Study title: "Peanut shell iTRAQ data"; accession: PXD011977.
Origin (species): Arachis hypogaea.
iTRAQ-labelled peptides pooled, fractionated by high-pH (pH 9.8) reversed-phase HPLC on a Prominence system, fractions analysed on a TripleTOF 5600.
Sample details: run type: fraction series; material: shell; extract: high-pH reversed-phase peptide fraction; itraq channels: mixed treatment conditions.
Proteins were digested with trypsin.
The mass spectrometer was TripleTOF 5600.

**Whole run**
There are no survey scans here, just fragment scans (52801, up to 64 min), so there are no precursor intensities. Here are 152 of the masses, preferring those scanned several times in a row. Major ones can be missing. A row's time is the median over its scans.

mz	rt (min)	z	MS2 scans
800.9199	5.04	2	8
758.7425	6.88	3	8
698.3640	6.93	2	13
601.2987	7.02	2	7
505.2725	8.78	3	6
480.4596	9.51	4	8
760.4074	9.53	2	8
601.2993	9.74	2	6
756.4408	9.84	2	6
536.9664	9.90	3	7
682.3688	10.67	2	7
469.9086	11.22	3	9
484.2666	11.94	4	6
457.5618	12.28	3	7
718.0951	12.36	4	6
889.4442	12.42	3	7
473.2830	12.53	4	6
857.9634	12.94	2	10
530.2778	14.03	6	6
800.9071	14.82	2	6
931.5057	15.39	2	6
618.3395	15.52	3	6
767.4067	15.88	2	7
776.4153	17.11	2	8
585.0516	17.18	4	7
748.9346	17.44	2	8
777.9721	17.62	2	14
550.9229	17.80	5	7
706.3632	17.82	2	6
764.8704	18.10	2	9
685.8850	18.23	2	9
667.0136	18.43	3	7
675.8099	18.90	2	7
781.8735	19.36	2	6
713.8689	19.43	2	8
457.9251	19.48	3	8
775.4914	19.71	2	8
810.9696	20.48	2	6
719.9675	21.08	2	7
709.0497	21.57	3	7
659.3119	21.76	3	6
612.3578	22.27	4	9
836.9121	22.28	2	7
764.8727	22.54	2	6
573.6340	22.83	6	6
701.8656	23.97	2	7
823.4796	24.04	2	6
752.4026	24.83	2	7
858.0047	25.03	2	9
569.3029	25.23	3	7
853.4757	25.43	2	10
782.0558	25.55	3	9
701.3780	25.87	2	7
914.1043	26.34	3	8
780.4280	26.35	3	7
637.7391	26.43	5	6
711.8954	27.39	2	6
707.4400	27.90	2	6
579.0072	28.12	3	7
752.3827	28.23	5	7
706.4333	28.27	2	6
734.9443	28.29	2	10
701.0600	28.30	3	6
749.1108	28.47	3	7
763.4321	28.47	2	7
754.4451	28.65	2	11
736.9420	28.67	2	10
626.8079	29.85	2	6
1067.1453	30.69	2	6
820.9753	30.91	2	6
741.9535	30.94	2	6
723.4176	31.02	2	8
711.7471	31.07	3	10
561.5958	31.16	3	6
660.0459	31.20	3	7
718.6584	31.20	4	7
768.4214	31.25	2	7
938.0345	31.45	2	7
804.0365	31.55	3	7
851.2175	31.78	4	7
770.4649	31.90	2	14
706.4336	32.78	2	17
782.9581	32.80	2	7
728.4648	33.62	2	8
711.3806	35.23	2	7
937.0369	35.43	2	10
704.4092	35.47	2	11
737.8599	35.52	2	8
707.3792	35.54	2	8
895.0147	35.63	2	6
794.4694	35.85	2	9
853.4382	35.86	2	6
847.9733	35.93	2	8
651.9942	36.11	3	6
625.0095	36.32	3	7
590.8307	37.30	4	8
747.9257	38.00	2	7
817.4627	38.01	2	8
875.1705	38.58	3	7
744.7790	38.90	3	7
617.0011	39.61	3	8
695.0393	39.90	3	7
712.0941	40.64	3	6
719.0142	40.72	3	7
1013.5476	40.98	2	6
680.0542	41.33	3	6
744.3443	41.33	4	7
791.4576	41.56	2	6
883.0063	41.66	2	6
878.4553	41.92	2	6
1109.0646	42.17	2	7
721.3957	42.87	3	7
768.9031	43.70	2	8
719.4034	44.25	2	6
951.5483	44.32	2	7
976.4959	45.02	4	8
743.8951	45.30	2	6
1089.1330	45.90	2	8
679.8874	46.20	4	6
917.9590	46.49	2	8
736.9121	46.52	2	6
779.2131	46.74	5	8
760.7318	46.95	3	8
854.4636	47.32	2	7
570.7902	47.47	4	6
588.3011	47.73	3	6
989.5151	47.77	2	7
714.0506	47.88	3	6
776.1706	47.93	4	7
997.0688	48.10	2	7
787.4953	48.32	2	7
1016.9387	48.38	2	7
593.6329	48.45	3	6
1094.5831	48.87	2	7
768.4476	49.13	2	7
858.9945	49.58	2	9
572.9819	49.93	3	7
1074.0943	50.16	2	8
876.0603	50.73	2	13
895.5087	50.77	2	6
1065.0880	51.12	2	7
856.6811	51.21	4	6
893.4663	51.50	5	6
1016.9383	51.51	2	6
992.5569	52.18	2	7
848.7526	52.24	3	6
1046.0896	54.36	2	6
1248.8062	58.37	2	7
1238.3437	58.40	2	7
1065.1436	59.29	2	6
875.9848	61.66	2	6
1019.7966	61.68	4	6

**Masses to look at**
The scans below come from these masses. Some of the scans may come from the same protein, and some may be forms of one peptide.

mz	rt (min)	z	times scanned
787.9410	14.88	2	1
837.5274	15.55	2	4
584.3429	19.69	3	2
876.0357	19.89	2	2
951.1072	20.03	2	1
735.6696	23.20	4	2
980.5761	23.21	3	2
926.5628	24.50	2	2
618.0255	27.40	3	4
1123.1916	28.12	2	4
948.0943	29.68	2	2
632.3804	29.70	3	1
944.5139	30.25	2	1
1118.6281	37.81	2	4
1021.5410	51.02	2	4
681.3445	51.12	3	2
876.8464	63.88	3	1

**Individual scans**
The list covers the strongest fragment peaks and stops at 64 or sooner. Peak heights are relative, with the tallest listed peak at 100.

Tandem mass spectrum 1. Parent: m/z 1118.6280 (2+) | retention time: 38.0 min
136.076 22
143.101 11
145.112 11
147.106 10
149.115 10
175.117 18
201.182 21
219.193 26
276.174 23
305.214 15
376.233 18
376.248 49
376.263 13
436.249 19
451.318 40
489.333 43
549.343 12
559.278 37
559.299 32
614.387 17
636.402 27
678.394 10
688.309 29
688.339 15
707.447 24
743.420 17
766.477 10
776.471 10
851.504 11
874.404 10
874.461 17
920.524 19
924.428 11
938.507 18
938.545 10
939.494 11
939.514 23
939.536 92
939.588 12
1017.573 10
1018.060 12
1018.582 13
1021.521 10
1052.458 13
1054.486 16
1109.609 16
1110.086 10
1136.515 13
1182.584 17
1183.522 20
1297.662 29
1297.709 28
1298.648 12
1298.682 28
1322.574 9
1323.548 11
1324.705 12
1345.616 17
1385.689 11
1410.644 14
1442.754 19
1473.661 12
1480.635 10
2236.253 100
ID: (itraq8)-AIFASGSPFDPVEYK(itraq8)
How sure: confident
Source protein: a variant or close relative of Malic enzyme (Ahy_A05g023259, A0A445D2W2)
Assigned peaks:
136.076 22 immonium Y
143.101 11 none
145.112 11 none
147.106 10 none
149.115 10 none
175.117 18 none
201.182 21 none
219.193 26 none
276.174 23 none
305.214 15 intact tag
376.233 18 none
376.248 49 b1
376.263 13 none
436.249 19 none
451.318 40 y1
489.333 43 b2
549.343 12 none
559.278 37 none
559.299 32 none
614.387 17 y2
636.402 27 b3
678.394 10 none
688.309 29 none
688.339 15 none
707.447 24 b4
743.420 17 y3
766.477 10 none
776.471 10 b5-H2O
851.504 11 b6
874.404 10 none
874.461 17 y13 2+
920.524 19 b7-H2O
924.428 11 none
938.507 18 b7
938.545 10 none
939.494 11 none
939.514 23 none
939.536 92 y5
939.588 12 none
1017.573 10 b8-H2O
1018.060 12 none
1018.582 13 none
1021.521 10 none
1052.458 13 none
1054.486 16 none
1109.609 16 parent-H2O 2+
1110.086 10 parent-NH3 2+
1136.515 13 none
1182.584 17 none
1183.522 20 none
1297.662 29 b10
1297.709 28 none
1298.648 12 none
1298.682 28 y8
1322.574 9 none
1323.548 11 none
1324.705 12 none
1345.616 17 none
1385.689 11 none
1410.644 14 none
1442.754 19 y10
1473.661 12 none
1480.635 10 none
2236.253 100 none

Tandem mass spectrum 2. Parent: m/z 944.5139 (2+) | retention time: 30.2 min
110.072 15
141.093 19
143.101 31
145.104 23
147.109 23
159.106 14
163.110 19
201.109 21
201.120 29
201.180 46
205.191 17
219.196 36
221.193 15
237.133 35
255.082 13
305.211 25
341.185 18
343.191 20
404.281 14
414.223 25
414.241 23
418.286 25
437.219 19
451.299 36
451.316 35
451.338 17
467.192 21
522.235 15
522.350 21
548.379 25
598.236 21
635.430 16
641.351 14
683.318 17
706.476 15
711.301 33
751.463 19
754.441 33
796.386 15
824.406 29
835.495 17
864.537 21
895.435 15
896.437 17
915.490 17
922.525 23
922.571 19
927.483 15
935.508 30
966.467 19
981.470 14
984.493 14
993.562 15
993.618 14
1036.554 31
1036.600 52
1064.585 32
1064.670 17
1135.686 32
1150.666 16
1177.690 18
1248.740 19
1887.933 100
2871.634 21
ID: VHDDMLLAASEALAK(itraq8)
How sure: confident
Source protein: Malic enzyme (Ahy_A05g023259, A0A445D2W2)
Assigned peaks:
110.072 15 immonium H
141.093 19 none
143.101 31 none
145.104 23 none
147.109 23 none
159.106 14 none
163.110 19 none
201.109 21 none
201.120 29 none
201.180 46 none
205.191 17 none
219.196 36 none
221.193 15 none
237.133 35 b2
255.082 13 none
305.211 25 intact tag
341.185 18 none
343.191 20 none
404.281 14 none
414.223 25 none
414.241 23 none
418.286 25 none
437.219 19 none
451.299 36 none
451.316 35 y1
451.338 17 none
467.192 21 b4
522.235 15 none
522.350 21 y2
548.379 25 none
598.236 21 b5
635.430 16 y3
641.351 14 none
683.318 17 a6
706.476 15 y4
711.301 33 b6
751.463 19 none
754.441 33 none
796.386 15 none
824.406 29 b7
835.495 17 none
864.537 21 none
895.435 15 b8
896.437 17 b8 isotope
915.490 17 none
922.525 23 none
922.571 19 none
927.483 15 none
935.508 30 parent-H2O 2+
966.467 19 b9
981.470 14 none
984.493 14 none
993.562 15 none
993.618 14 none
1036.554 31 none
1036.600 52 none
1064.585 32 none
1064.670 17 none
1135.686 32 none
1150.666 16 none
1177.690 18 y9
1248.740 19 none
1887.933 100 none
2871.634 21 none

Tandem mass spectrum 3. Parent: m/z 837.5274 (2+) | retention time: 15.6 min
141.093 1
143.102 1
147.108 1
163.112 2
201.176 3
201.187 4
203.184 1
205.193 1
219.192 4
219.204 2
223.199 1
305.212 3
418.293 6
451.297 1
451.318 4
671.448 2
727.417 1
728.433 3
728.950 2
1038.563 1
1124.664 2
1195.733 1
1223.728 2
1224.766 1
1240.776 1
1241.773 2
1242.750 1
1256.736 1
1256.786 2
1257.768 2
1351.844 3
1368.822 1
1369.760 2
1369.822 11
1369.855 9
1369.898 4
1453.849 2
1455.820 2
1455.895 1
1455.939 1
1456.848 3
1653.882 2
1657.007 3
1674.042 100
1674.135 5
ID: (itraq8)-LPRPENLVK(itraq8)
How sure: probable
Source protein: Malic enzyme (Ahy_A05g023259, A0A445D2W2)
Assigned peaks:
141.093 1 none
143.102 1 none
147.108 1 none
163.112 2 none
201.176 3 none
201.187 4 none
203.184 1 none
205.193 1 none
219.192 4 none
219.204 2 none
223.199 1 none
305.212 3 intact tag
418.293 6 b1
451.297 1 none
451.318 4 y1
671.448 2 b3
727.417 1 none
728.433 3 none
728.950 2 none
1038.563 1 none
1124.664 2 b7
1195.733 1 a8
1223.728 2 b8
1224.766 1 none
1240.776 1 none
1241.773 2 none
1242.750 1 none
1256.736 1 none
1256.786 2 y8
1257.768 2 none
1351.844 3 none
1368.822 1 none
1369.760 2 none
1369.822 11 none
1369.855 9 none
1369.898 4 none
1453.849 2 none
1455.820 2 none
1455.895 1 none
1455.939 1 none
1456.848 3 none
1653.882 2 none
1657.007 3 none
1674.042 100 parent
1674.135 5 none

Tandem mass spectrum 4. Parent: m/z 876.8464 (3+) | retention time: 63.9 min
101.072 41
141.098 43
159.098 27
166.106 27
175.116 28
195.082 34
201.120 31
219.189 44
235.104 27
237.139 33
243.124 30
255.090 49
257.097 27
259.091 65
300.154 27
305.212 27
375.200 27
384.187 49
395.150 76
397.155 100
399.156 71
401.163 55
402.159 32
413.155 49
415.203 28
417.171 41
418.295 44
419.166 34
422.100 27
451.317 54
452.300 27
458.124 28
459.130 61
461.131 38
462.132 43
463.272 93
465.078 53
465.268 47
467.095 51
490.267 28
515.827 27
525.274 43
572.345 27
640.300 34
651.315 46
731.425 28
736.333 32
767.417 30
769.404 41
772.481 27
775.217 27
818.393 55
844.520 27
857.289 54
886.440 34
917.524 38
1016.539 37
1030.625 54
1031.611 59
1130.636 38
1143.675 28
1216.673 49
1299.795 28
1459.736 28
ID: (itraq8)-LALEEGLLVGISSGAAAAAAISLAR
How sure: probable
Source protein: cysteine synthase (Ahy_B06g083871, A0A444YQJ1)
Assigned peaks:
101.072 41 none
141.098 43 none
159.098 27 none
166.106 27 none
175.116 28 y1
195.082 34 none
201.120 31 none
219.189 44 none
235.104 27 none
237.139 33 none
243.124 30 none
255.090 49 none
257.097 27 none
259.091 65 none
300.154 27 none
305.212 27 intact tag
375.200 27 none
384.187 49 none
395.150 76 none
397.155 100 none
399.156 71 none
401.163 55 none
402.159 32 none
413.155 49 none
415.203 28 none
417.171 41 none
418.295 44 b1
419.166 34 none
422.100 27 none
451.317 54 none
452.300 27 none
458.124 28 none
459.130 61 none
461.131 38 none
462.132 43 none
463.272 93 none
465.078 53 none
465.268 47 none
467.095 51 none
490.267 28 none
515.827 27 none
525.274 43 none
572.345 27 none
640.300 34 none
651.315 46 none
731.425 28 none
736.333 32 none
767.417 30 none
769.404 41 none
772.481 27 y8
775.217 27 none
818.393 55 none
844.520 27 none
857.289 54 none
886.440 34 none
917.524 38 b6
1016.539 37 none
1030.625 54 b7
1031.611 59 none
1130.636 38 none
1143.675 28 b8
1216.673 49 y14
1299.795 28 b10
1459.736 28 none

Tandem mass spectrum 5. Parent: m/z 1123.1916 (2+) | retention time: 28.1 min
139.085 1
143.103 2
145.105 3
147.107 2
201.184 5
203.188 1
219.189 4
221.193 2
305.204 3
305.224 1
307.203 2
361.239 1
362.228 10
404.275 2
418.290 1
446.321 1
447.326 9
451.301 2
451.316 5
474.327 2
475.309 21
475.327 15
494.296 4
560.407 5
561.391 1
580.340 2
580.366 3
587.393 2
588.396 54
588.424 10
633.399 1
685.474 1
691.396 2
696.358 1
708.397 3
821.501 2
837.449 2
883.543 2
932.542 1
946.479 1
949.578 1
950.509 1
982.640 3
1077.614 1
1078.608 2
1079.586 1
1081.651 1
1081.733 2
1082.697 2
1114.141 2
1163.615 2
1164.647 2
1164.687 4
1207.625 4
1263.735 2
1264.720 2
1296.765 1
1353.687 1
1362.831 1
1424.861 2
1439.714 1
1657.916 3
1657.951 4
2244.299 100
ID: (itraq8)-GLLPPTVVSQQLQEK(itraq8)
How sure: confident
Source protein: Malic enzyme (Ahy_A05g023259, A0A445D2W2)
Assigned peaks:
139.085 1 none
143.103 2 none
145.105 3 none
147.107 2 none
201.184 5 none
203.188 1 none
219.189 4 none
221.193 2 none
305.204 3 none
305.224 1 none
307.203 2 none
361.239 1 none
362.228 10 b1
404.275 2 none
418.290 1 none
446.321 1 none
447.326 9 a2
451.301 2 none
451.316 5 y1
474.327 2 none
475.309 21 none
475.327 15 b2
494.296 4 int(PPTVV)
560.407 5 a3
561.391 1 none
580.340 2 none
580.366 3 y2
587.393 2 none
588.396 54 b3
588.424 10 none
633.399 1 none
685.474 1 none
691.396 2 y3-NH3
696.358 1 none
708.397 3 none
821.501 2 y4
837.449 2 none
883.543 2 b6
932.542 1 y5-NH3
946.479 1 none
949.578 1 y5
950.509 1 none
982.640 3 b7
1077.614 1 y6
1078.608 2 none
1079.586 1 none
1081.651 1 none
1081.733 2 none
1082.697 2 none
1114.141 2 none
1163.615 2 none
1164.647 2 y7
1164.687 4 none
1207.625 4 none
1263.735 2 y8
1264.720 2 none
1296.765 1 b10
1353.687 1 none
1362.831 1 none
1424.861 2 b11
1439.714 1 none
1657.916 3 none
1657.951 4 y12
2244.299 100 none

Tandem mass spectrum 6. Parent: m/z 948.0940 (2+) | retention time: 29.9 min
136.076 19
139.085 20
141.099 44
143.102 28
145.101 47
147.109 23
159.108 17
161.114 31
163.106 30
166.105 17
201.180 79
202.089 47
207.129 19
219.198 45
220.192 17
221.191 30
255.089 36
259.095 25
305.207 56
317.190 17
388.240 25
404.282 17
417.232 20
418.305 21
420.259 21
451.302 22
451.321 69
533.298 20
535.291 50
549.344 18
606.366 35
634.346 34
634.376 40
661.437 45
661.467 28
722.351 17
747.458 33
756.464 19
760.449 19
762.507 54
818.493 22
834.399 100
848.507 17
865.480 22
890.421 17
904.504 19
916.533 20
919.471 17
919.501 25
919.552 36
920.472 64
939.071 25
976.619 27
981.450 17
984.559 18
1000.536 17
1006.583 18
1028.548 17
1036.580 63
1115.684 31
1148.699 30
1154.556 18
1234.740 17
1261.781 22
ID: (itraq8)-TEVLATTITPLK(itraq8)
How sure: confident
Source protein: proteasome endopeptidase complex (Ahy_A05g023278, A0A445D336)
Assigned peaks:
136.076 19 none
139.085 20 none
141.099 44 none
143.102 28 none
145.101 47 none
147.109 23 none
159.108 17 none
161.114 31 none
163.106 30 none
166.105 17 none
201.180 79 none
202.089 47 none
207.129 19 none
219.198 45 none
220.192 17 none
221.191 30 none
255.089 36 none
259.095 25 none
305.207 56 none
317.190 17 none
388.240 25 none
404.282 17 none
417.232 20 none
418.305 21 none
420.259 21 none
451.302 22 none
451.321 69 y1
533.298 20 none
535.291 50 none
549.344 18 none
606.366 35 a3
634.346 34 none
634.376 40 b3
661.437 45 none
661.467 28 y3
722.351 17 none
747.458 33 b4
756.464 19 none
760.449 19 none
762.507 54 y4
818.493 22 b5
834.399 100 none
848.507 17 none
865.480 22 none
890.421 17 none
904.504 19 none
916.533 20 none
919.471 17 none
919.501 25 none
919.552 36 b6
920.472 64 none
939.071 25 parent-H2O 2+
976.619 27 y6
981.450 17 none
984.559 18 none
1000.536 17 none
1006.583 18 none
1028.548 17 none
1036.580 63 none
1115.684 31 b8-H2O
1148.699 30 y8
1154.556 18 none
1234.740 17 b9
1261.781 22 y9

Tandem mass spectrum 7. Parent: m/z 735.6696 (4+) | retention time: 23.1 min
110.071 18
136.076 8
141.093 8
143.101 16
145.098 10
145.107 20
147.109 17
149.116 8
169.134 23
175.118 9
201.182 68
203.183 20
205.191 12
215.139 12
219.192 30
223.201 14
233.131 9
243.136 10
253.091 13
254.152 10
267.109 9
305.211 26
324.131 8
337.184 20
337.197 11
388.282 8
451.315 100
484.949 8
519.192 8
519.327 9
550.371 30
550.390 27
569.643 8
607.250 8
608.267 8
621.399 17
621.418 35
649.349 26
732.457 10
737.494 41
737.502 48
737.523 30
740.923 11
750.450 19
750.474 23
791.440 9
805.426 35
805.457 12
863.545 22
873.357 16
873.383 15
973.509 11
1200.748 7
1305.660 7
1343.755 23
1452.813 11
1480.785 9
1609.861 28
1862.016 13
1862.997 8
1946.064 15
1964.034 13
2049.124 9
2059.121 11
ID: (itraq8)-K(itraq8)PWAHDHEPVGTLLEAVK(itraq8)
How sure: confident
Source protein: Malic enzyme (Ahy_A05g023259, A0A445D2W2)
Assigned peaks:
110.071 18 immonium H
136.076 8 none
141.093 8 none
143.101 16 none
145.098 10 none
145.107 20 none
147.109 17 none
149.116 8 none
169.134 23 none
175.118 9 none
201.182 68 none
203.183 20 none
205.191 12 none
215.139 12 none
219.192 30 none
223.201 14 none
233.131 9 none
243.136 10 none
253.091 13 none
254.152 10 none
267.109 9 none
305.211 26 intact tag
324.131 8 int(AHD)
337.184 20 none
337.197 11 none
388.282 8 none
451.315 100 y1
484.949 8 none
519.192 8 int(HDHE)
519.327 9 none
550.371 30 none
550.390 27 y2
569.643 8 b9 3+
607.250 8 none
608.267 8 none
621.399 17 none
621.418 35 y3
649.349 26 none
732.457 10 y4-H2O
737.494 41 none
737.502 48 none
737.523 30 b1
740.923 11 b7 2+
750.450 19 none
750.474 23 y4
791.440 9 none
805.426 35 b8 2+
805.457 12 none
863.545 22 y5
873.357 16 none
873.383 15 none
973.509 11 b12-H2O 2+
1200.748 7 none
1305.660 7 none
1343.755 23 b6
1452.813 11 none
1480.785 9 none
1609.861 28 b8
1862.016 13 none
1862.997 8 b11
1946.064 15 b12-H2O
1964.034 13 b12
2049.124 9 none
2059.121 11 b13-H2O

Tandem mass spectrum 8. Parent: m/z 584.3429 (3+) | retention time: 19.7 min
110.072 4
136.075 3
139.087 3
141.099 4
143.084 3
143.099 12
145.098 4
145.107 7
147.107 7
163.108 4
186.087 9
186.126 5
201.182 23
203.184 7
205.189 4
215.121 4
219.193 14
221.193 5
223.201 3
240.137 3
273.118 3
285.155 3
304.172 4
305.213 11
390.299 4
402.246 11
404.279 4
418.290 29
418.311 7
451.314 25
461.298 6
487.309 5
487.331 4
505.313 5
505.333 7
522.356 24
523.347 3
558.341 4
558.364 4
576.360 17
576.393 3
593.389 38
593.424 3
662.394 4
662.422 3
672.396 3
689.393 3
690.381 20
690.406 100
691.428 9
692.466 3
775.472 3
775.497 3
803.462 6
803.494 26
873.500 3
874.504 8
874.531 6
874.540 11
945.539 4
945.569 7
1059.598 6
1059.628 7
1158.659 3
ID: (itraq8)-ISANIAANVAAK(itraq8)
How sure: confident
Source protein: Malic enzyme (Ahy_A05g023259, A0A445D2W2)
Assigned peaks:
110.072 4 none
136.075 3 none
139.087 3 none
141.099 4 none
143.084 3 none
143.099 12 none
145.098 4 none
145.107 7 none
147.107 7 none
163.108 4 none
186.087 9 int(AN)
186.126 5 none
201.182 23 none
203.184 7 none
205.189 4 none
215.121 4 none
219.193 14 none
221.193 5 none
223.201 3 none
240.137 3 none
273.118 3 int(SAN)
285.155 3 int(ANV)
304.172 4 none
305.213 11 intact tag
390.299 4 a1
402.246 11 none
404.279 4 none
418.290 29 b1
418.311 7 none
451.314 25 y1
461.298 6 none
487.309 5 b2-H2O
487.331 4 none
505.313 5 none
505.333 7 b2
522.356 24 y2
523.347 3 none
558.341 4 none
558.364 4 b3-H2O
576.360 17 b3
576.393 3 none
593.389 38 y3
593.424 3 none
662.394 4 none
662.422 3 none
672.396 3 b4-H2O
689.393 3 none
690.381 20 none
690.406 100 b4
691.428 9 none
692.466 3 y4
775.472 3 none
775.497 3 a5
803.462 6 none
803.494 26 b5
873.500 3 none
874.504 8 none
874.531 6 b6
874.540 11 none
945.539 4 none
945.569 7 b7
1059.598 6 b8
1059.628 7 none
1158.659 3 b9

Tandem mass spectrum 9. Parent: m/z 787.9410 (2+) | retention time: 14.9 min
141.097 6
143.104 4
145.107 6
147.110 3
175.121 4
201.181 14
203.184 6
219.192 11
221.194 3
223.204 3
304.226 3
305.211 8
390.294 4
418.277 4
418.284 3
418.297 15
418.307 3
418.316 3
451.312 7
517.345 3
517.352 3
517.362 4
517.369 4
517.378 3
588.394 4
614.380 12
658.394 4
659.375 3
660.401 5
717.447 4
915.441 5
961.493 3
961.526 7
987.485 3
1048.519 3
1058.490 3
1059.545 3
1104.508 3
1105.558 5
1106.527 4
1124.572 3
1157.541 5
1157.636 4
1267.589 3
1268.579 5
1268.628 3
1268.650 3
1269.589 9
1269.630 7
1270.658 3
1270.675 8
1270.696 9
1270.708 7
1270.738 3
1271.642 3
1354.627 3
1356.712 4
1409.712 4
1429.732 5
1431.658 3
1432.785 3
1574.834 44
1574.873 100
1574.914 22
ID: (itraq8)-LVAEEDYK(itraq8)
How sure: probable
Source protein: Malic enzyme (Ahy_A05g023259, A0A445D2W2)
Assigned peaks:
141.097 6 none
143.104 4 none
145.107 6 none
147.110 3 none
175.121 4 none
201.181 14 none
203.184 6 none
219.192 11 none
221.194 3 none
223.204 3 none
304.226 3 none
305.211 8 intact tag
390.294 4 a1
418.277 4 none
418.284 3 none
418.297 15 b1
418.307 3 none
418.316 3 none
451.312 7 y1
517.345 3 none
517.352 3 none
517.362 4 b2
517.369 4 none
517.378 3 none
588.394 4 b3
614.380 12 y2
658.394 4 none
659.375 3 none
660.401 5 none
717.447 4 b4
915.441 5 none
961.493 3 none
961.526 7 b6
987.485 3 y5
1048.519 3 none
1058.490 3 none
1059.545 3 none
1104.508 3 none
1105.558 5 none
1106.527 4 none
1124.572 3 b7
1157.541 5 none
1157.636 4 none
1267.589 3 none
1268.579 5 none
1268.628 3 none
1268.650 3 none
1269.589 9 none
1269.630 7 none
1270.658 3 none
1270.675 8 none
1270.696 9 none
1270.708 7 none
1270.738 3 none
1271.642 3 none
1354.627 3 none
1356.712 4 none
1409.712 4 none
1429.732 5 none
1431.658 3 none
1432.785 3 none
1574.834 44 none
1574.873 100 parent
1574.914 22 none

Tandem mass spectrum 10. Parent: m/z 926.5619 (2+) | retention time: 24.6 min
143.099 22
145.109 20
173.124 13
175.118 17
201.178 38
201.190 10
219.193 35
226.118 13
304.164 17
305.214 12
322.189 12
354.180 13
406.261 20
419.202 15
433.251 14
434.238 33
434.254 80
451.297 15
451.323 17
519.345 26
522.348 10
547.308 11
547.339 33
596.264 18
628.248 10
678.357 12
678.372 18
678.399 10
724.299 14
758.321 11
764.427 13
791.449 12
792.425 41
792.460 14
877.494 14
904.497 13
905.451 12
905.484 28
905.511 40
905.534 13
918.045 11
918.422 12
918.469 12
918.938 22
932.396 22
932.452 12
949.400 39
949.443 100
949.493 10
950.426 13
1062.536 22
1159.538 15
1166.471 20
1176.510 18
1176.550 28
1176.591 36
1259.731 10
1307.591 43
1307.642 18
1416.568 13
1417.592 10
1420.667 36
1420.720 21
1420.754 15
ID: (itraq8)-TISANIAANVAAK(itraq8)
How sure: probable
Source protein: Malic enzyme (Ahy_A05g023259, A0A445D2W2)
Assigned peaks:
143.099 22 none
145.109 20 none
173.124 13 none
175.118 17 none
201.178 38 none
201.190 10 none
219.193 35 none
226.118 13 none
304.164 17 none
305.214 12 intact tag
322.189 12 none
354.180 13 none
406.261 20 b1
419.202 15 none
433.251 14 none
434.238 33 none
434.254 80 none
451.297 15 none
451.323 17 y1
519.345 26 b2
522.348 10 y2
547.308 11 none
547.339 33 none
596.264 18 none
628.248 10 none
678.357 12 none
678.372 18 none
678.399 10 none
724.299 14 none
758.321 11 none
764.427 13 none
791.449 12 b5
792.425 41 none
792.460 14 none
877.494 14 none
904.497 13 none
905.451 12 none
905.484 28 none
905.511 40 none
905.534 13 none
918.045 11 parent-NH3 2+
918.422 12 none
918.469 12 none
918.938 22 none
932.396 22 none
932.452 12 none
949.400 39 none
949.443 100 none
949.493 10 none
950.426 13 none
1062.536 22 none
1159.538 15 none
1166.471 20 none
1176.510 18 none
1176.550 28 none
1176.591 36 none
1259.731 10 b10
1307.591 43 none
1307.642 18 none
1416.568 13 none
1417.592 10 none
1420.667 36 none
1420.720 21 none
1420.754 15 none

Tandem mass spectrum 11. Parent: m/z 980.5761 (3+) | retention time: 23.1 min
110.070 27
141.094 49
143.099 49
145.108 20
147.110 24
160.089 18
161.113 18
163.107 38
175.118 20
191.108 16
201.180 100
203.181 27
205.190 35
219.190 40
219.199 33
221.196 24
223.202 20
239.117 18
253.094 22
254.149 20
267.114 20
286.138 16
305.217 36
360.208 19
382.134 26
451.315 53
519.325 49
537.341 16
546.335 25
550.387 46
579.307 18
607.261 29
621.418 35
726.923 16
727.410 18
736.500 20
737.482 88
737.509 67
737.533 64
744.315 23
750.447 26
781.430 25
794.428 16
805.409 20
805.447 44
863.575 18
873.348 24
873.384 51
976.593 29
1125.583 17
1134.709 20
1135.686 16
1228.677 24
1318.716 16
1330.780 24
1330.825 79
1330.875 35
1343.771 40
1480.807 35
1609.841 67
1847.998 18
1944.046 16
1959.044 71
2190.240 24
The same neutral mass as scan 7, in a different charge state and at about the same time. Shared peaks include that scan's b1, b6, b8, y1, y2 and y3.
ID: (itraq8)-K(itraq8)PWAHDHEPVGTLLEAVK(itraq8)
How sure: confident
Source protein: Malic enzyme (Ahy_A05g023259, A0A445D2W2)
Assigned peaks:
110.070 27 immonium H
141.094 49 none
143.099 49 none
145.108 20 none
147.110 24 none
160.089 18 none
161.113 18 none
163.107 38 none
175.118 20 none
191.108 16 none
201.180 100 none
203.181 27 none
205.190 35 none
219.190 40 none
219.199 33 none
221.196 24 none
223.202 20 none
239.117 18 none
253.094 22 none
254.149 20 int(PVG)
267.114 20 none
286.138 16 none
305.217 36 none
360.208 19 none
382.134 26 int(DHE)
451.315 53 y1
519.325 49 none
537.341 16 b4-H2O 2+
546.335 25 b4 2+
550.387 46 y2
579.307 18 none
607.261 29 int(PWAHD)
621.418 35 y3
726.923 16 none
727.410 18 none
736.500 20 none
737.482 88 none
737.509 67 b1
737.533 64 none
744.315 23 int(PWAHDH)
750.447 26 none
781.430 25 none
794.428 16 none
805.409 20 none
805.447 44 b8 2+
863.575 18 none
873.348 24 none
873.384 51 none
976.593 29 none
1125.583 17 none
1134.709 20 y8
1135.686 16 none
1228.677 24 none
1318.716 16 none
1330.780 24 none
1330.825 79 y10
1330.875 35 none
1343.771 40 b6
1480.807 35 b7
1609.841 67 b8
1847.998 18 none
1944.046 16 none
1959.044 71 none
2190.240 24 b14

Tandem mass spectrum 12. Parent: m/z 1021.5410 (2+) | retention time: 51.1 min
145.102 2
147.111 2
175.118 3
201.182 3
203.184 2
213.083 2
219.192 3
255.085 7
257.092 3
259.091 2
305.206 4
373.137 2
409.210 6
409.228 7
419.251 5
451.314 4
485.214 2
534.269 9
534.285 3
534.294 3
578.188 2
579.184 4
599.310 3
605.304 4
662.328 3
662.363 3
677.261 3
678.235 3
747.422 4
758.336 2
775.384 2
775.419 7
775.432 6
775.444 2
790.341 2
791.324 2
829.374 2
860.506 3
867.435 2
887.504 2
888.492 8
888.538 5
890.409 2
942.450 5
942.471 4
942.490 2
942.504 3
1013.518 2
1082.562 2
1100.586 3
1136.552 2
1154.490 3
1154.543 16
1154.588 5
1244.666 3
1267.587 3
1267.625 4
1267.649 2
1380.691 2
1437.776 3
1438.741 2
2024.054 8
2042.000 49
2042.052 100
ID: (itraq8)-NDAGLLPDLASFDSFR
How sure: confident
Source protein: DYW domain-containing protein (Ahy_A06g029496, A0A445CTG7)
Assigned peaks:
145.102 2 none
147.111 2 none
175.118 3 y1
201.182 3 none
203.184 2 none
213.083 2 none
219.192 3 none
255.085 7 none
257.092 3 none
259.091 2 none
305.206 4 none
373.137 2 none
409.210 6 y3
409.228 7 none
419.251 5 b1
451.314 4 none
485.214 2 none
534.269 9 none
534.285 3 b2
534.294 3 none
578.188 2 none
579.184 4 none
599.310 3 none
605.304 4 b3
662.328 3 b4
662.363 3 none
677.261 3 none
678.235 3 none
747.422 4 a5
758.336 2 y6
775.384 2 none
775.419 7 b5
775.432 6 none
775.444 2 none
790.341 2 none
791.324 2 none
829.374 2 y7
860.506 3 a6
867.435 2 none
887.504 2 none
888.492 8 b6
888.538 5 none
890.409 2 none
942.450 5 none
942.471 4 y8
942.490 2 none
942.504 3 none
1013.518 2 none
1082.562 2 b8-H2O
1100.586 3 b8
1136.552 2 y10-H2O
1154.490 3 none
1154.543 16 y10
1154.588 5 none
1244.666 3 none
1267.587 3 none
1267.625 4 y11
1267.649 2 b10-NH3
1380.691 2 y12
1437.776 3 none
1438.741 2 none
2024.054 8 none
2042.000 49 none
2042.052 100 none

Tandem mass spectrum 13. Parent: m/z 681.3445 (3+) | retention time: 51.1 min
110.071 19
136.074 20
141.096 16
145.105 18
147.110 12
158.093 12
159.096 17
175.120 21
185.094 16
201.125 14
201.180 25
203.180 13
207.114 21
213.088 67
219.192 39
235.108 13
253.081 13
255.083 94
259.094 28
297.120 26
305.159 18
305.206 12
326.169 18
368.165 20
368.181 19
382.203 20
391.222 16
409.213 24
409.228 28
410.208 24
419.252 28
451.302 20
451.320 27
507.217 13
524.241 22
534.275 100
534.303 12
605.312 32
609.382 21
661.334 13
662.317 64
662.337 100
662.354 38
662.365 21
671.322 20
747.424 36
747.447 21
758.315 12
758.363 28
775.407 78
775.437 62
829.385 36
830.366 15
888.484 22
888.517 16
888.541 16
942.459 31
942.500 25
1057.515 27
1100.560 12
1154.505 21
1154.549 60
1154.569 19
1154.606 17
The same neutral mass as scan 12, at another charge and at about the same time. Shared peaks include scan 12's b2, b3, b4, y1, y3, y7, y8 and y10.
ID: (itraq8)-NDAGLLPDLASFDSFR
How sure: confident
Source protein: DYW domain-containing protein (Ahy_A06g029496, A0A445CTG7)
Assigned peaks:
110.071 19 none
136.074 20 none
141.096 16 none
145.105 18 none
147.110 12 none
158.093 12 y1-NH3
159.096 17 none
175.120 21 y1
185.094 16 none
201.125 14 none
201.180 25 none
203.180 13 none
207.114 21 none
213.088 67 none
219.192 39 none
235.108 13 none
253.081 13 none
255.083 94 none
259.094 28 none
297.120 26 none
305.159 18 y2-NH3
305.206 12 none
326.169 18 int(LPD)
368.165 20 none
368.181 19 none
382.203 20 none
391.222 16 none
409.213 24 y3
409.228 28 none
410.208 24 none
419.252 28 b1
451.302 20 none
451.320 27 none
507.217 13 y4-NH3
524.241 22 y4
534.275 100 b2
534.303 12 none
605.312 32 b3
609.382 21 none
661.334 13 none
662.317 64 none
662.337 100 b4
662.354 38 none
662.365 21 none
671.322 20 y5
747.424 36 a5
747.447 21 none
758.315 12 none
758.363 28 none
775.407 78 none
775.437 62 b5
829.385 36 y7
830.366 15 none
888.484 22 none
888.517 16 b6
888.541 16 none
942.459 31 y8
942.500 25 none
1057.515 27 y9
1100.560 12 none
1154.505 21 none
1154.549 60 y10
1154.569 19 none
1154.606 17 none

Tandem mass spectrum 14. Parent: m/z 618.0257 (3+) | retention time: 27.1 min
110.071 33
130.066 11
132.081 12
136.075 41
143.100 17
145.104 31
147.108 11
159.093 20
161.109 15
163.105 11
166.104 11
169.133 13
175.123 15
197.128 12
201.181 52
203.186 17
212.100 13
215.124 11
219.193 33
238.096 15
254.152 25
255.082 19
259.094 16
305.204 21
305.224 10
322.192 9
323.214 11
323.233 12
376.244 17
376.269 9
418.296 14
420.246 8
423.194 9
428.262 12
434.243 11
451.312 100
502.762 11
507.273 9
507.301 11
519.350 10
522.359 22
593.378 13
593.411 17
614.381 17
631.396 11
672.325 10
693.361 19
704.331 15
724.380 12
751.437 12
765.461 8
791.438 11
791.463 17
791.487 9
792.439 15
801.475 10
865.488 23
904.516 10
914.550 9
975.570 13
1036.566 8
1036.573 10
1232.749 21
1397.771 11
Same neutral mass as scan 10, in a different charge state, but 2 min later. Shared peaks include scan 10's b2, b5, y1 and y2.
ID: (itraq8)-TISANIAANVAAK(itraq8)
How sure: probable
Source protein: Malic enzyme (Ahy_A05g023259, A0A445D2W2)
Assigned peaks:
110.071 33 none
130.066 11 none
132.081 12 none
136.075 41 none
143.100 17 none
145.104 31 none
147.108 11 none
159.093 20 none
161.109 15 none
163.105 11 none
166.104 11 none
169.133 13 none
175.123 15 none
197.128 12 none
201.181 52 none
203.186 17 none
212.100 13 none
215.124 11 none
219.193 33 none
238.096 15 none
254.152 25 none
255.082 19 none
259.094 16 none
305.204 21 none
305.224 10 none
322.192 9 none
323.214 11 none
323.233 12 none
376.244 17 none
376.269 9 none
418.296 14 none
420.246 8 none
423.194 9 none
428.262 12 none
434.243 11 none
451.312 100 y1
502.762 11 none
507.273 9 none
507.301 11 none
519.350 10 b2
522.359 22 y2
593.378 13 none
593.411 17 none
614.381 17 none
631.396 11 none
672.325 10 none
693.361 19 none
704.331 15 none
724.380 12 none
751.437 12 none
765.461 8 none
791.438 11 none
791.463 17 b5
791.487 9 none
792.439 15 none
801.475 10 none
865.488 23 none
904.516 10 none
914.550 9 none
975.570 13 b7
1036.566 8 none
1036.573 10 none
1232.749 21 none
1397.771 11 none

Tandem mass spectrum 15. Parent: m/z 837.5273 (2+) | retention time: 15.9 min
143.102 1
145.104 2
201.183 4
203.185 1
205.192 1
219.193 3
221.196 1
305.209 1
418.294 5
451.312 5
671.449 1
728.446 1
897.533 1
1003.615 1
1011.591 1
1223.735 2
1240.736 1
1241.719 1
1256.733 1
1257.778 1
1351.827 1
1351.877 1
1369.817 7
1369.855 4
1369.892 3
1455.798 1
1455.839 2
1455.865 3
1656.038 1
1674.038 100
The same precursor as scan 3 and at about the same time. Recurring here: scan 3's b1, b3, b8 and y1.
ID: (itraq8)-LPRPENLVK(itraq8)
How sure: probable
Source protein: Malic enzyme (Ahy_A05g023259, A0A445D2W2)
Assigned peaks:
143.102 1 none
145.104 2 none
201.183 4 none
203.185 1 none
205.192 1 none
219.193 3 none
221.196 1 none
305.209 1 intact tag
418.294 5 b1
451.312 5 y1
671.449 1 b3
728.446 1 none
897.533 1 b5
1003.615 1 y6
1011.591 1 b6
1223.735 2 b8
1240.736 1 none
1241.719 1 none
1256.733 1 y8
1257.778 1 none
1351.827 1 none
1351.877 1 none
1369.817 7 none
1369.855 4 none
1369.892 3 none
1455.798 1 none
1455.839 2 none
1455.865 3 none
1656.038 1 none
1674.038 100 parent

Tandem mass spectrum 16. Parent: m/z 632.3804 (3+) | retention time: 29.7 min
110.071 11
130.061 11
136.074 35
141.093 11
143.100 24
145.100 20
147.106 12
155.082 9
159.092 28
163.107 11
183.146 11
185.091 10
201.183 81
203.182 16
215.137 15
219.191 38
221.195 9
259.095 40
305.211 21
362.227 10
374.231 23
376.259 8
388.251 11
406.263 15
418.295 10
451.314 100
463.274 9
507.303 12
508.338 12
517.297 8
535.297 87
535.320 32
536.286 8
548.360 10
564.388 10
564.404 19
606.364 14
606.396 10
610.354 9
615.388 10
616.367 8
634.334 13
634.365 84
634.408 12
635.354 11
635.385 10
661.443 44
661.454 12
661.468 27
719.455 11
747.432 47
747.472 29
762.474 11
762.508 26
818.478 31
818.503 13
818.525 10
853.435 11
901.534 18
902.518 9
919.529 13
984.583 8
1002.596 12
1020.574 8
The same neutral mass as scan 6, in a different charge state and at about the same time. Shared peaks include scan 6's b3, b5, y1, y3 and y4.
ID: (itraq8)-TEVLATTITPLK(itraq8)
How sure: confident
Source protein: proteasome endopeptidase complex (Ahy_A05g023278, A0A445D336)
Assigned peaks:
110.071 11 none
130.061 11 none
136.074 35 none
141.093 11 none
143.100 24 none
145.100 20 none
147.106 12 none
155.082 9 none
159.092 28 none
163.107 11 none
183.146 11 none
185.091 10 none
201.183 81 none
203.182 16 none
215.137 15 none
219.191 38 none
221.195 9 none
259.095 40 none
305.211 21 intact tag
362.227 10 none
374.231 23 none
376.259 8 none
388.251 11 none
406.263 15 b1
418.295 10 none
451.314 100 y1
463.274 9 none
507.303 12 a2
508.338 12 none
517.297 8 b2-H2O
535.297 87 b2
535.320 32 none
536.286 8 none
548.360 10 none
564.388 10 none
564.404 19 y2
606.364 14 none
606.396 10 none
610.354 9 none
615.388 10 none
616.367 8 b3-H2O
634.334 13 none
634.365 84 b3
634.408 12 none
635.354 11 none
635.385 10 none
661.443 44 none
661.454 12 y3
661.468 27 none
719.455 11 none
747.432 47 none
747.472 29 none
762.474 11 none
762.508 26 y4
818.478 31 none
818.503 13 b5
818.525 10 none
853.435 11 none
901.534 18 b6-H2O
902.518 9 none
919.529 13 b6
984.583 8 none
1002.596 12 b7-H2O
1020.574 8 b7

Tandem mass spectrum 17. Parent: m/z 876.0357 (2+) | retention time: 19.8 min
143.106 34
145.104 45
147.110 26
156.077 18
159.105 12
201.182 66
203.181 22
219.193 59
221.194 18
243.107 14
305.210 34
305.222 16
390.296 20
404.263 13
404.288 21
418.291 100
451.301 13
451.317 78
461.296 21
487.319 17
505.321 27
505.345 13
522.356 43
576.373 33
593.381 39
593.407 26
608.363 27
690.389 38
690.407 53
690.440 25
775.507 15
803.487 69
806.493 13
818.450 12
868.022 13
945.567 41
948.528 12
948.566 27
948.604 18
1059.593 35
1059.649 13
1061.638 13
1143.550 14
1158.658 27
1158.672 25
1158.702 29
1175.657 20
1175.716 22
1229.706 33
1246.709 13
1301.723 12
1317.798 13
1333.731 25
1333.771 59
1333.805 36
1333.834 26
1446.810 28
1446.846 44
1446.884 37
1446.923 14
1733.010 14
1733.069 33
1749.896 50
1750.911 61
Same neutral mass as scan 8, at another charge and at about the same time. The peaks in common include that scan's b4, b5, b7, b8, b9, y1, y2 and y3.
ID: (itraq8)-ISANIAANVAAK(itraq8)
How sure: confident
Source protein: Malic enzyme (Ahy_A05g023259, A0A445D2W2)
Assigned peaks:
143.106 34 none
145.104 45 none
147.110 26 none
156.077 18 none
159.105 12 none
201.182 66 none
203.181 22 none
219.193 59 none
221.194 18 none
243.107 14 none
305.210 34 intact tag
305.222 16 none
390.296 20 a1
404.263 13 none
404.288 21 none
418.291 100 b1
451.301 13 none
451.317 78 y1
461.296 21 none
487.319 17 b2-H2O
505.321 27 b2
505.345 13 none
522.356 43 y2
576.373 33 b3
593.381 39 y3
593.407 26 none
608.363 27 none
690.389 38 none
690.407 53 b4
690.440 25 none
775.507 15 none
803.487 69 b5
806.493 13 y5
818.450 12 none
868.022 13 none
945.567 41 b7
948.528 12 none
948.566 27 y7
948.604 18 none
1059.593 35 b8
1059.649 13 none
1061.638 13 y8
1143.550 14 none
1158.658 27 none
1158.672 25 b9
1158.702 29 none
1175.657 20 none
1175.716 22 y9
1229.706 33 b10
1246.709 13 none
1301.723 12 none
1317.798 13 none
1333.731 25 none
1333.771 59 y11
1333.805 36 none
1333.834 26 none
1446.810 28 none
1446.846 44 none
1446.884 37 none
1446.923 14 none
1733.010 14 none
1733.069 33 none
1749.896 50 none
1750.911 61 none

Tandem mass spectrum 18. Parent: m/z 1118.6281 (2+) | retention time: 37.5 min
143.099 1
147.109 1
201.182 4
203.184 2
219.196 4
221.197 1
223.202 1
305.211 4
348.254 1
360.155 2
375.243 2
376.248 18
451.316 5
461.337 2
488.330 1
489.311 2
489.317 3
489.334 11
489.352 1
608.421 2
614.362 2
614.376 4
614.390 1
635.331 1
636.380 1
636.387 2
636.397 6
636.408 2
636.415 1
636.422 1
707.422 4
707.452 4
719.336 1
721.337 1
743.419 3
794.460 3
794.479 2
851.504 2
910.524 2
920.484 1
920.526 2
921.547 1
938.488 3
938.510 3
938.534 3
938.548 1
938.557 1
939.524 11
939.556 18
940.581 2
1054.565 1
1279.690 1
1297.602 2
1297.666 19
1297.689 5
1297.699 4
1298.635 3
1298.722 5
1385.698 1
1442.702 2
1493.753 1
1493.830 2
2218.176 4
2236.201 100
The same precursor as scan 1. Recurring here: scan 1's b3, b4, b6, b10, y1, y2, y3 and y5.
ID: (itraq8)-AIFASGSPFDPVEYK(itraq8)
How sure: confident
Source protein: a variant or close relative of Malic enzyme (Ahy_A05g023259, A0A445D2W2)
Assigned peaks:
143.099 1 none
147.109 1 none
201.182 4 none
203.184 2 none
219.196 4 none
221.197 1 none
223.202 1 none
305.211 4 intact tag
348.254 1 a1
360.155 2 int(PFD)
375.243 2 none
376.248 18 b1
451.316 5 y1
461.337 2 a2
488.330 1 none
489.311 2 none
489.317 3 none
489.334 11 b2
489.352 1 none
608.421 2 none
614.362 2 none
614.376 4 y2
614.390 1 none
635.331 1 none
636.380 1 none
636.387 2 none
636.397 6 b3
636.408 2 none
636.415 1 none
636.422 1 none
707.422 4 none
707.452 4 b4
719.336 1 none
721.337 1 none
743.419 3 y3
794.460 3 none
794.479 2 b5
851.504 2 b6
910.524 2 a7
920.484 1 none
920.526 2 b7-H2O
921.547 1 y5-H2O
938.488 3 none
938.510 3 none
938.534 3 b7
938.548 1 none
938.557 1 none
939.524 11 none
939.556 18 y5
940.581 2 none
1054.565 1 y6
1279.690 1 none
1297.602 2 none
1297.666 19 b10
1297.689 5 none
1297.699 4 none
1298.635 3 none
1298.722 5 none
1385.698 1 y9
1442.702 2 none
1493.753 1 none
1493.830 2 none
2218.176 4 none
2236.201 100 parent

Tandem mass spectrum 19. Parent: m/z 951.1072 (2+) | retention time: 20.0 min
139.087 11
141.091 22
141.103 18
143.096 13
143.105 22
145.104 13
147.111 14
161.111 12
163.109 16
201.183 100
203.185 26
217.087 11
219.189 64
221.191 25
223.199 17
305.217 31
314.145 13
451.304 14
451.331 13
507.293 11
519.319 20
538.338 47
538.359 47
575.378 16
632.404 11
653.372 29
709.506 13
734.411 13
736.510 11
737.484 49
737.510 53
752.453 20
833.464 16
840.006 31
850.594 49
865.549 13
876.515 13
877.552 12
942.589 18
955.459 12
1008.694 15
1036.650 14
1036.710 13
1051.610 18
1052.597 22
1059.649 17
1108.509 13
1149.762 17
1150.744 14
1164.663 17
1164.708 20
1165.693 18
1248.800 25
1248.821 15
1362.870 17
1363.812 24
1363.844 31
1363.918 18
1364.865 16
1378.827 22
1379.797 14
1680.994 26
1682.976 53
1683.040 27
ID: (itraq8)-K(itraq8)IWLVDSK(itraq8)
How sure: probable
Source protein: Malic enzyme (Ahy_A05g023259, A0A445D2W2)
Assigned peaks:
139.087 11 none
141.091 22 none
141.103 18 none
143.096 13 none
143.105 22 none
145.104 13 none
147.111 14 none
161.111 12 none
163.109 16 none
201.183 100 none
203.185 26 none
217.087 11 none
219.189 64 none
221.191 25 none
223.199 17 none
305.217 31 none
314.145 13 none
451.304 14 none
451.331 13 none
507.293 11 none
519.319 20 none
538.338 47 none
538.359 47 y2
575.378 16 b4 2+
632.404 11 none
653.372 29 y3
709.506 13 a1
734.411 13 none
736.510 11 none
737.484 49 none
737.510 53 b1
752.453 20 y4
833.464 16 none
840.006 31 none
850.594 49 b2
865.549 13 none
876.515 13 none
877.552 12 none
942.589 18 parent-NH3 2+
955.459 12 none
1008.694 15 a3
1036.650 14 none
1036.710 13 none
1051.610 18 y6
1052.597 22 none
1059.649 17 none
1108.509 13 none
1149.762 17 b4
1150.744 14 none
1164.663 17 none
1164.708 20 y7
1165.693 18 none
1248.800 25 none
1248.821 15 b5
1362.870 17 none
1363.812 24 none
1363.844 31 b6
1363.918 18 none
1364.865 16 none
1378.827 22 none
1379.797 14 none
1680.994 26 none
1682.976 53 none
1683.040 27 none

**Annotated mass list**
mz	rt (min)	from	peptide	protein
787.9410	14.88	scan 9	(itraq8)-LVAEEDYK(itraq8)	Malic enzyme (A0A445D2W2)
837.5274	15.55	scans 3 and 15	(itraq8)-LPRPENLVK(itraq8)	Malic enzyme (A0A445D2W2)
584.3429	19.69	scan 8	(itraq8)-ISANIAANVAAK(itraq8)	Malic enzyme (A0A445D2W2)
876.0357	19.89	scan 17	(itraq8)-ISANIAANVAAK(itraq8)	Malic enzyme (A0A445D2W2)
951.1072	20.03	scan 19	(itraq8)-K(itraq8)IWLVDSK(itraq8)	Malic enzyme (A0A445D2W2)
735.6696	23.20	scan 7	(itraq8)-K(itraq8)PWAHDHEPVGTLLEAVK(itraq8)	Malic enzyme (A0A445D2W2)
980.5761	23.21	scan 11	(itraq8)-K(itraq8)PWAHDHEPVGTLLEAVK(itraq8)	Malic enzyme (A0A445D2W2)
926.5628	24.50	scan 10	(itraq8)-TISANIAANVAAK(itraq8)	Malic enzyme (A0A445D2W2)
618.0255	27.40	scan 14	(itraq8)-TISANIAANVAAK(itraq8)	Malic enzyme (A0A445D2W2)
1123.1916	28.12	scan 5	(itraq8)-GLLPPTVVSQQLQEK(itraq8)	Malic enzyme (A0A445D2W2)
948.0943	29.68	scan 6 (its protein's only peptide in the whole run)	(itraq8)-TEVLATTITPLK(itraq8)	proteasome endopeptidase complex (A0A445D336) (rests on one peptide)
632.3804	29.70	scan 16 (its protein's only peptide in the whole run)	(itraq8)-TEVLATTITPLK(itraq8)	proteasome endopeptidase complex (A0A445D336) (rests on one peptide)
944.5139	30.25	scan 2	VHDDMLLAASEALAK(itraq8)	Malic enzyme (A0A445D2W2)
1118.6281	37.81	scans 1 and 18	(itraq8)-AIFASGSPFDPVEYK(itraq8)	a variant or close relative of Malic enzyme (A0A445D2W2)
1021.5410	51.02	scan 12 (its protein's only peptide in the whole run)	(itraq8)-NDAGLLPDLASFDSFR	DYW domain-containing protein (A0A445CTG7) (rests on one peptide)
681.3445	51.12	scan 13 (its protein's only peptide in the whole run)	(itraq8)-NDAGLLPDLASFDSFR	DYW domain-containing protein (A0A445CTG7) (rests on one peptide)
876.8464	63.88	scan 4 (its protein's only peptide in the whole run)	(itraq8)-LALEEGLLVGISSGAAAAAAISLAR	cysteine synthase (A0A444YQJ1) (rests on one peptide)

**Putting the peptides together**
- Scans 1, 2, 3, 5, 7, 8, 9, 10, 11, 14, 15, 17, 18 and 19: 9 peptides of Malic enzyme (Ahy_A05g023259, A0A445D2W2) or of its close relatives.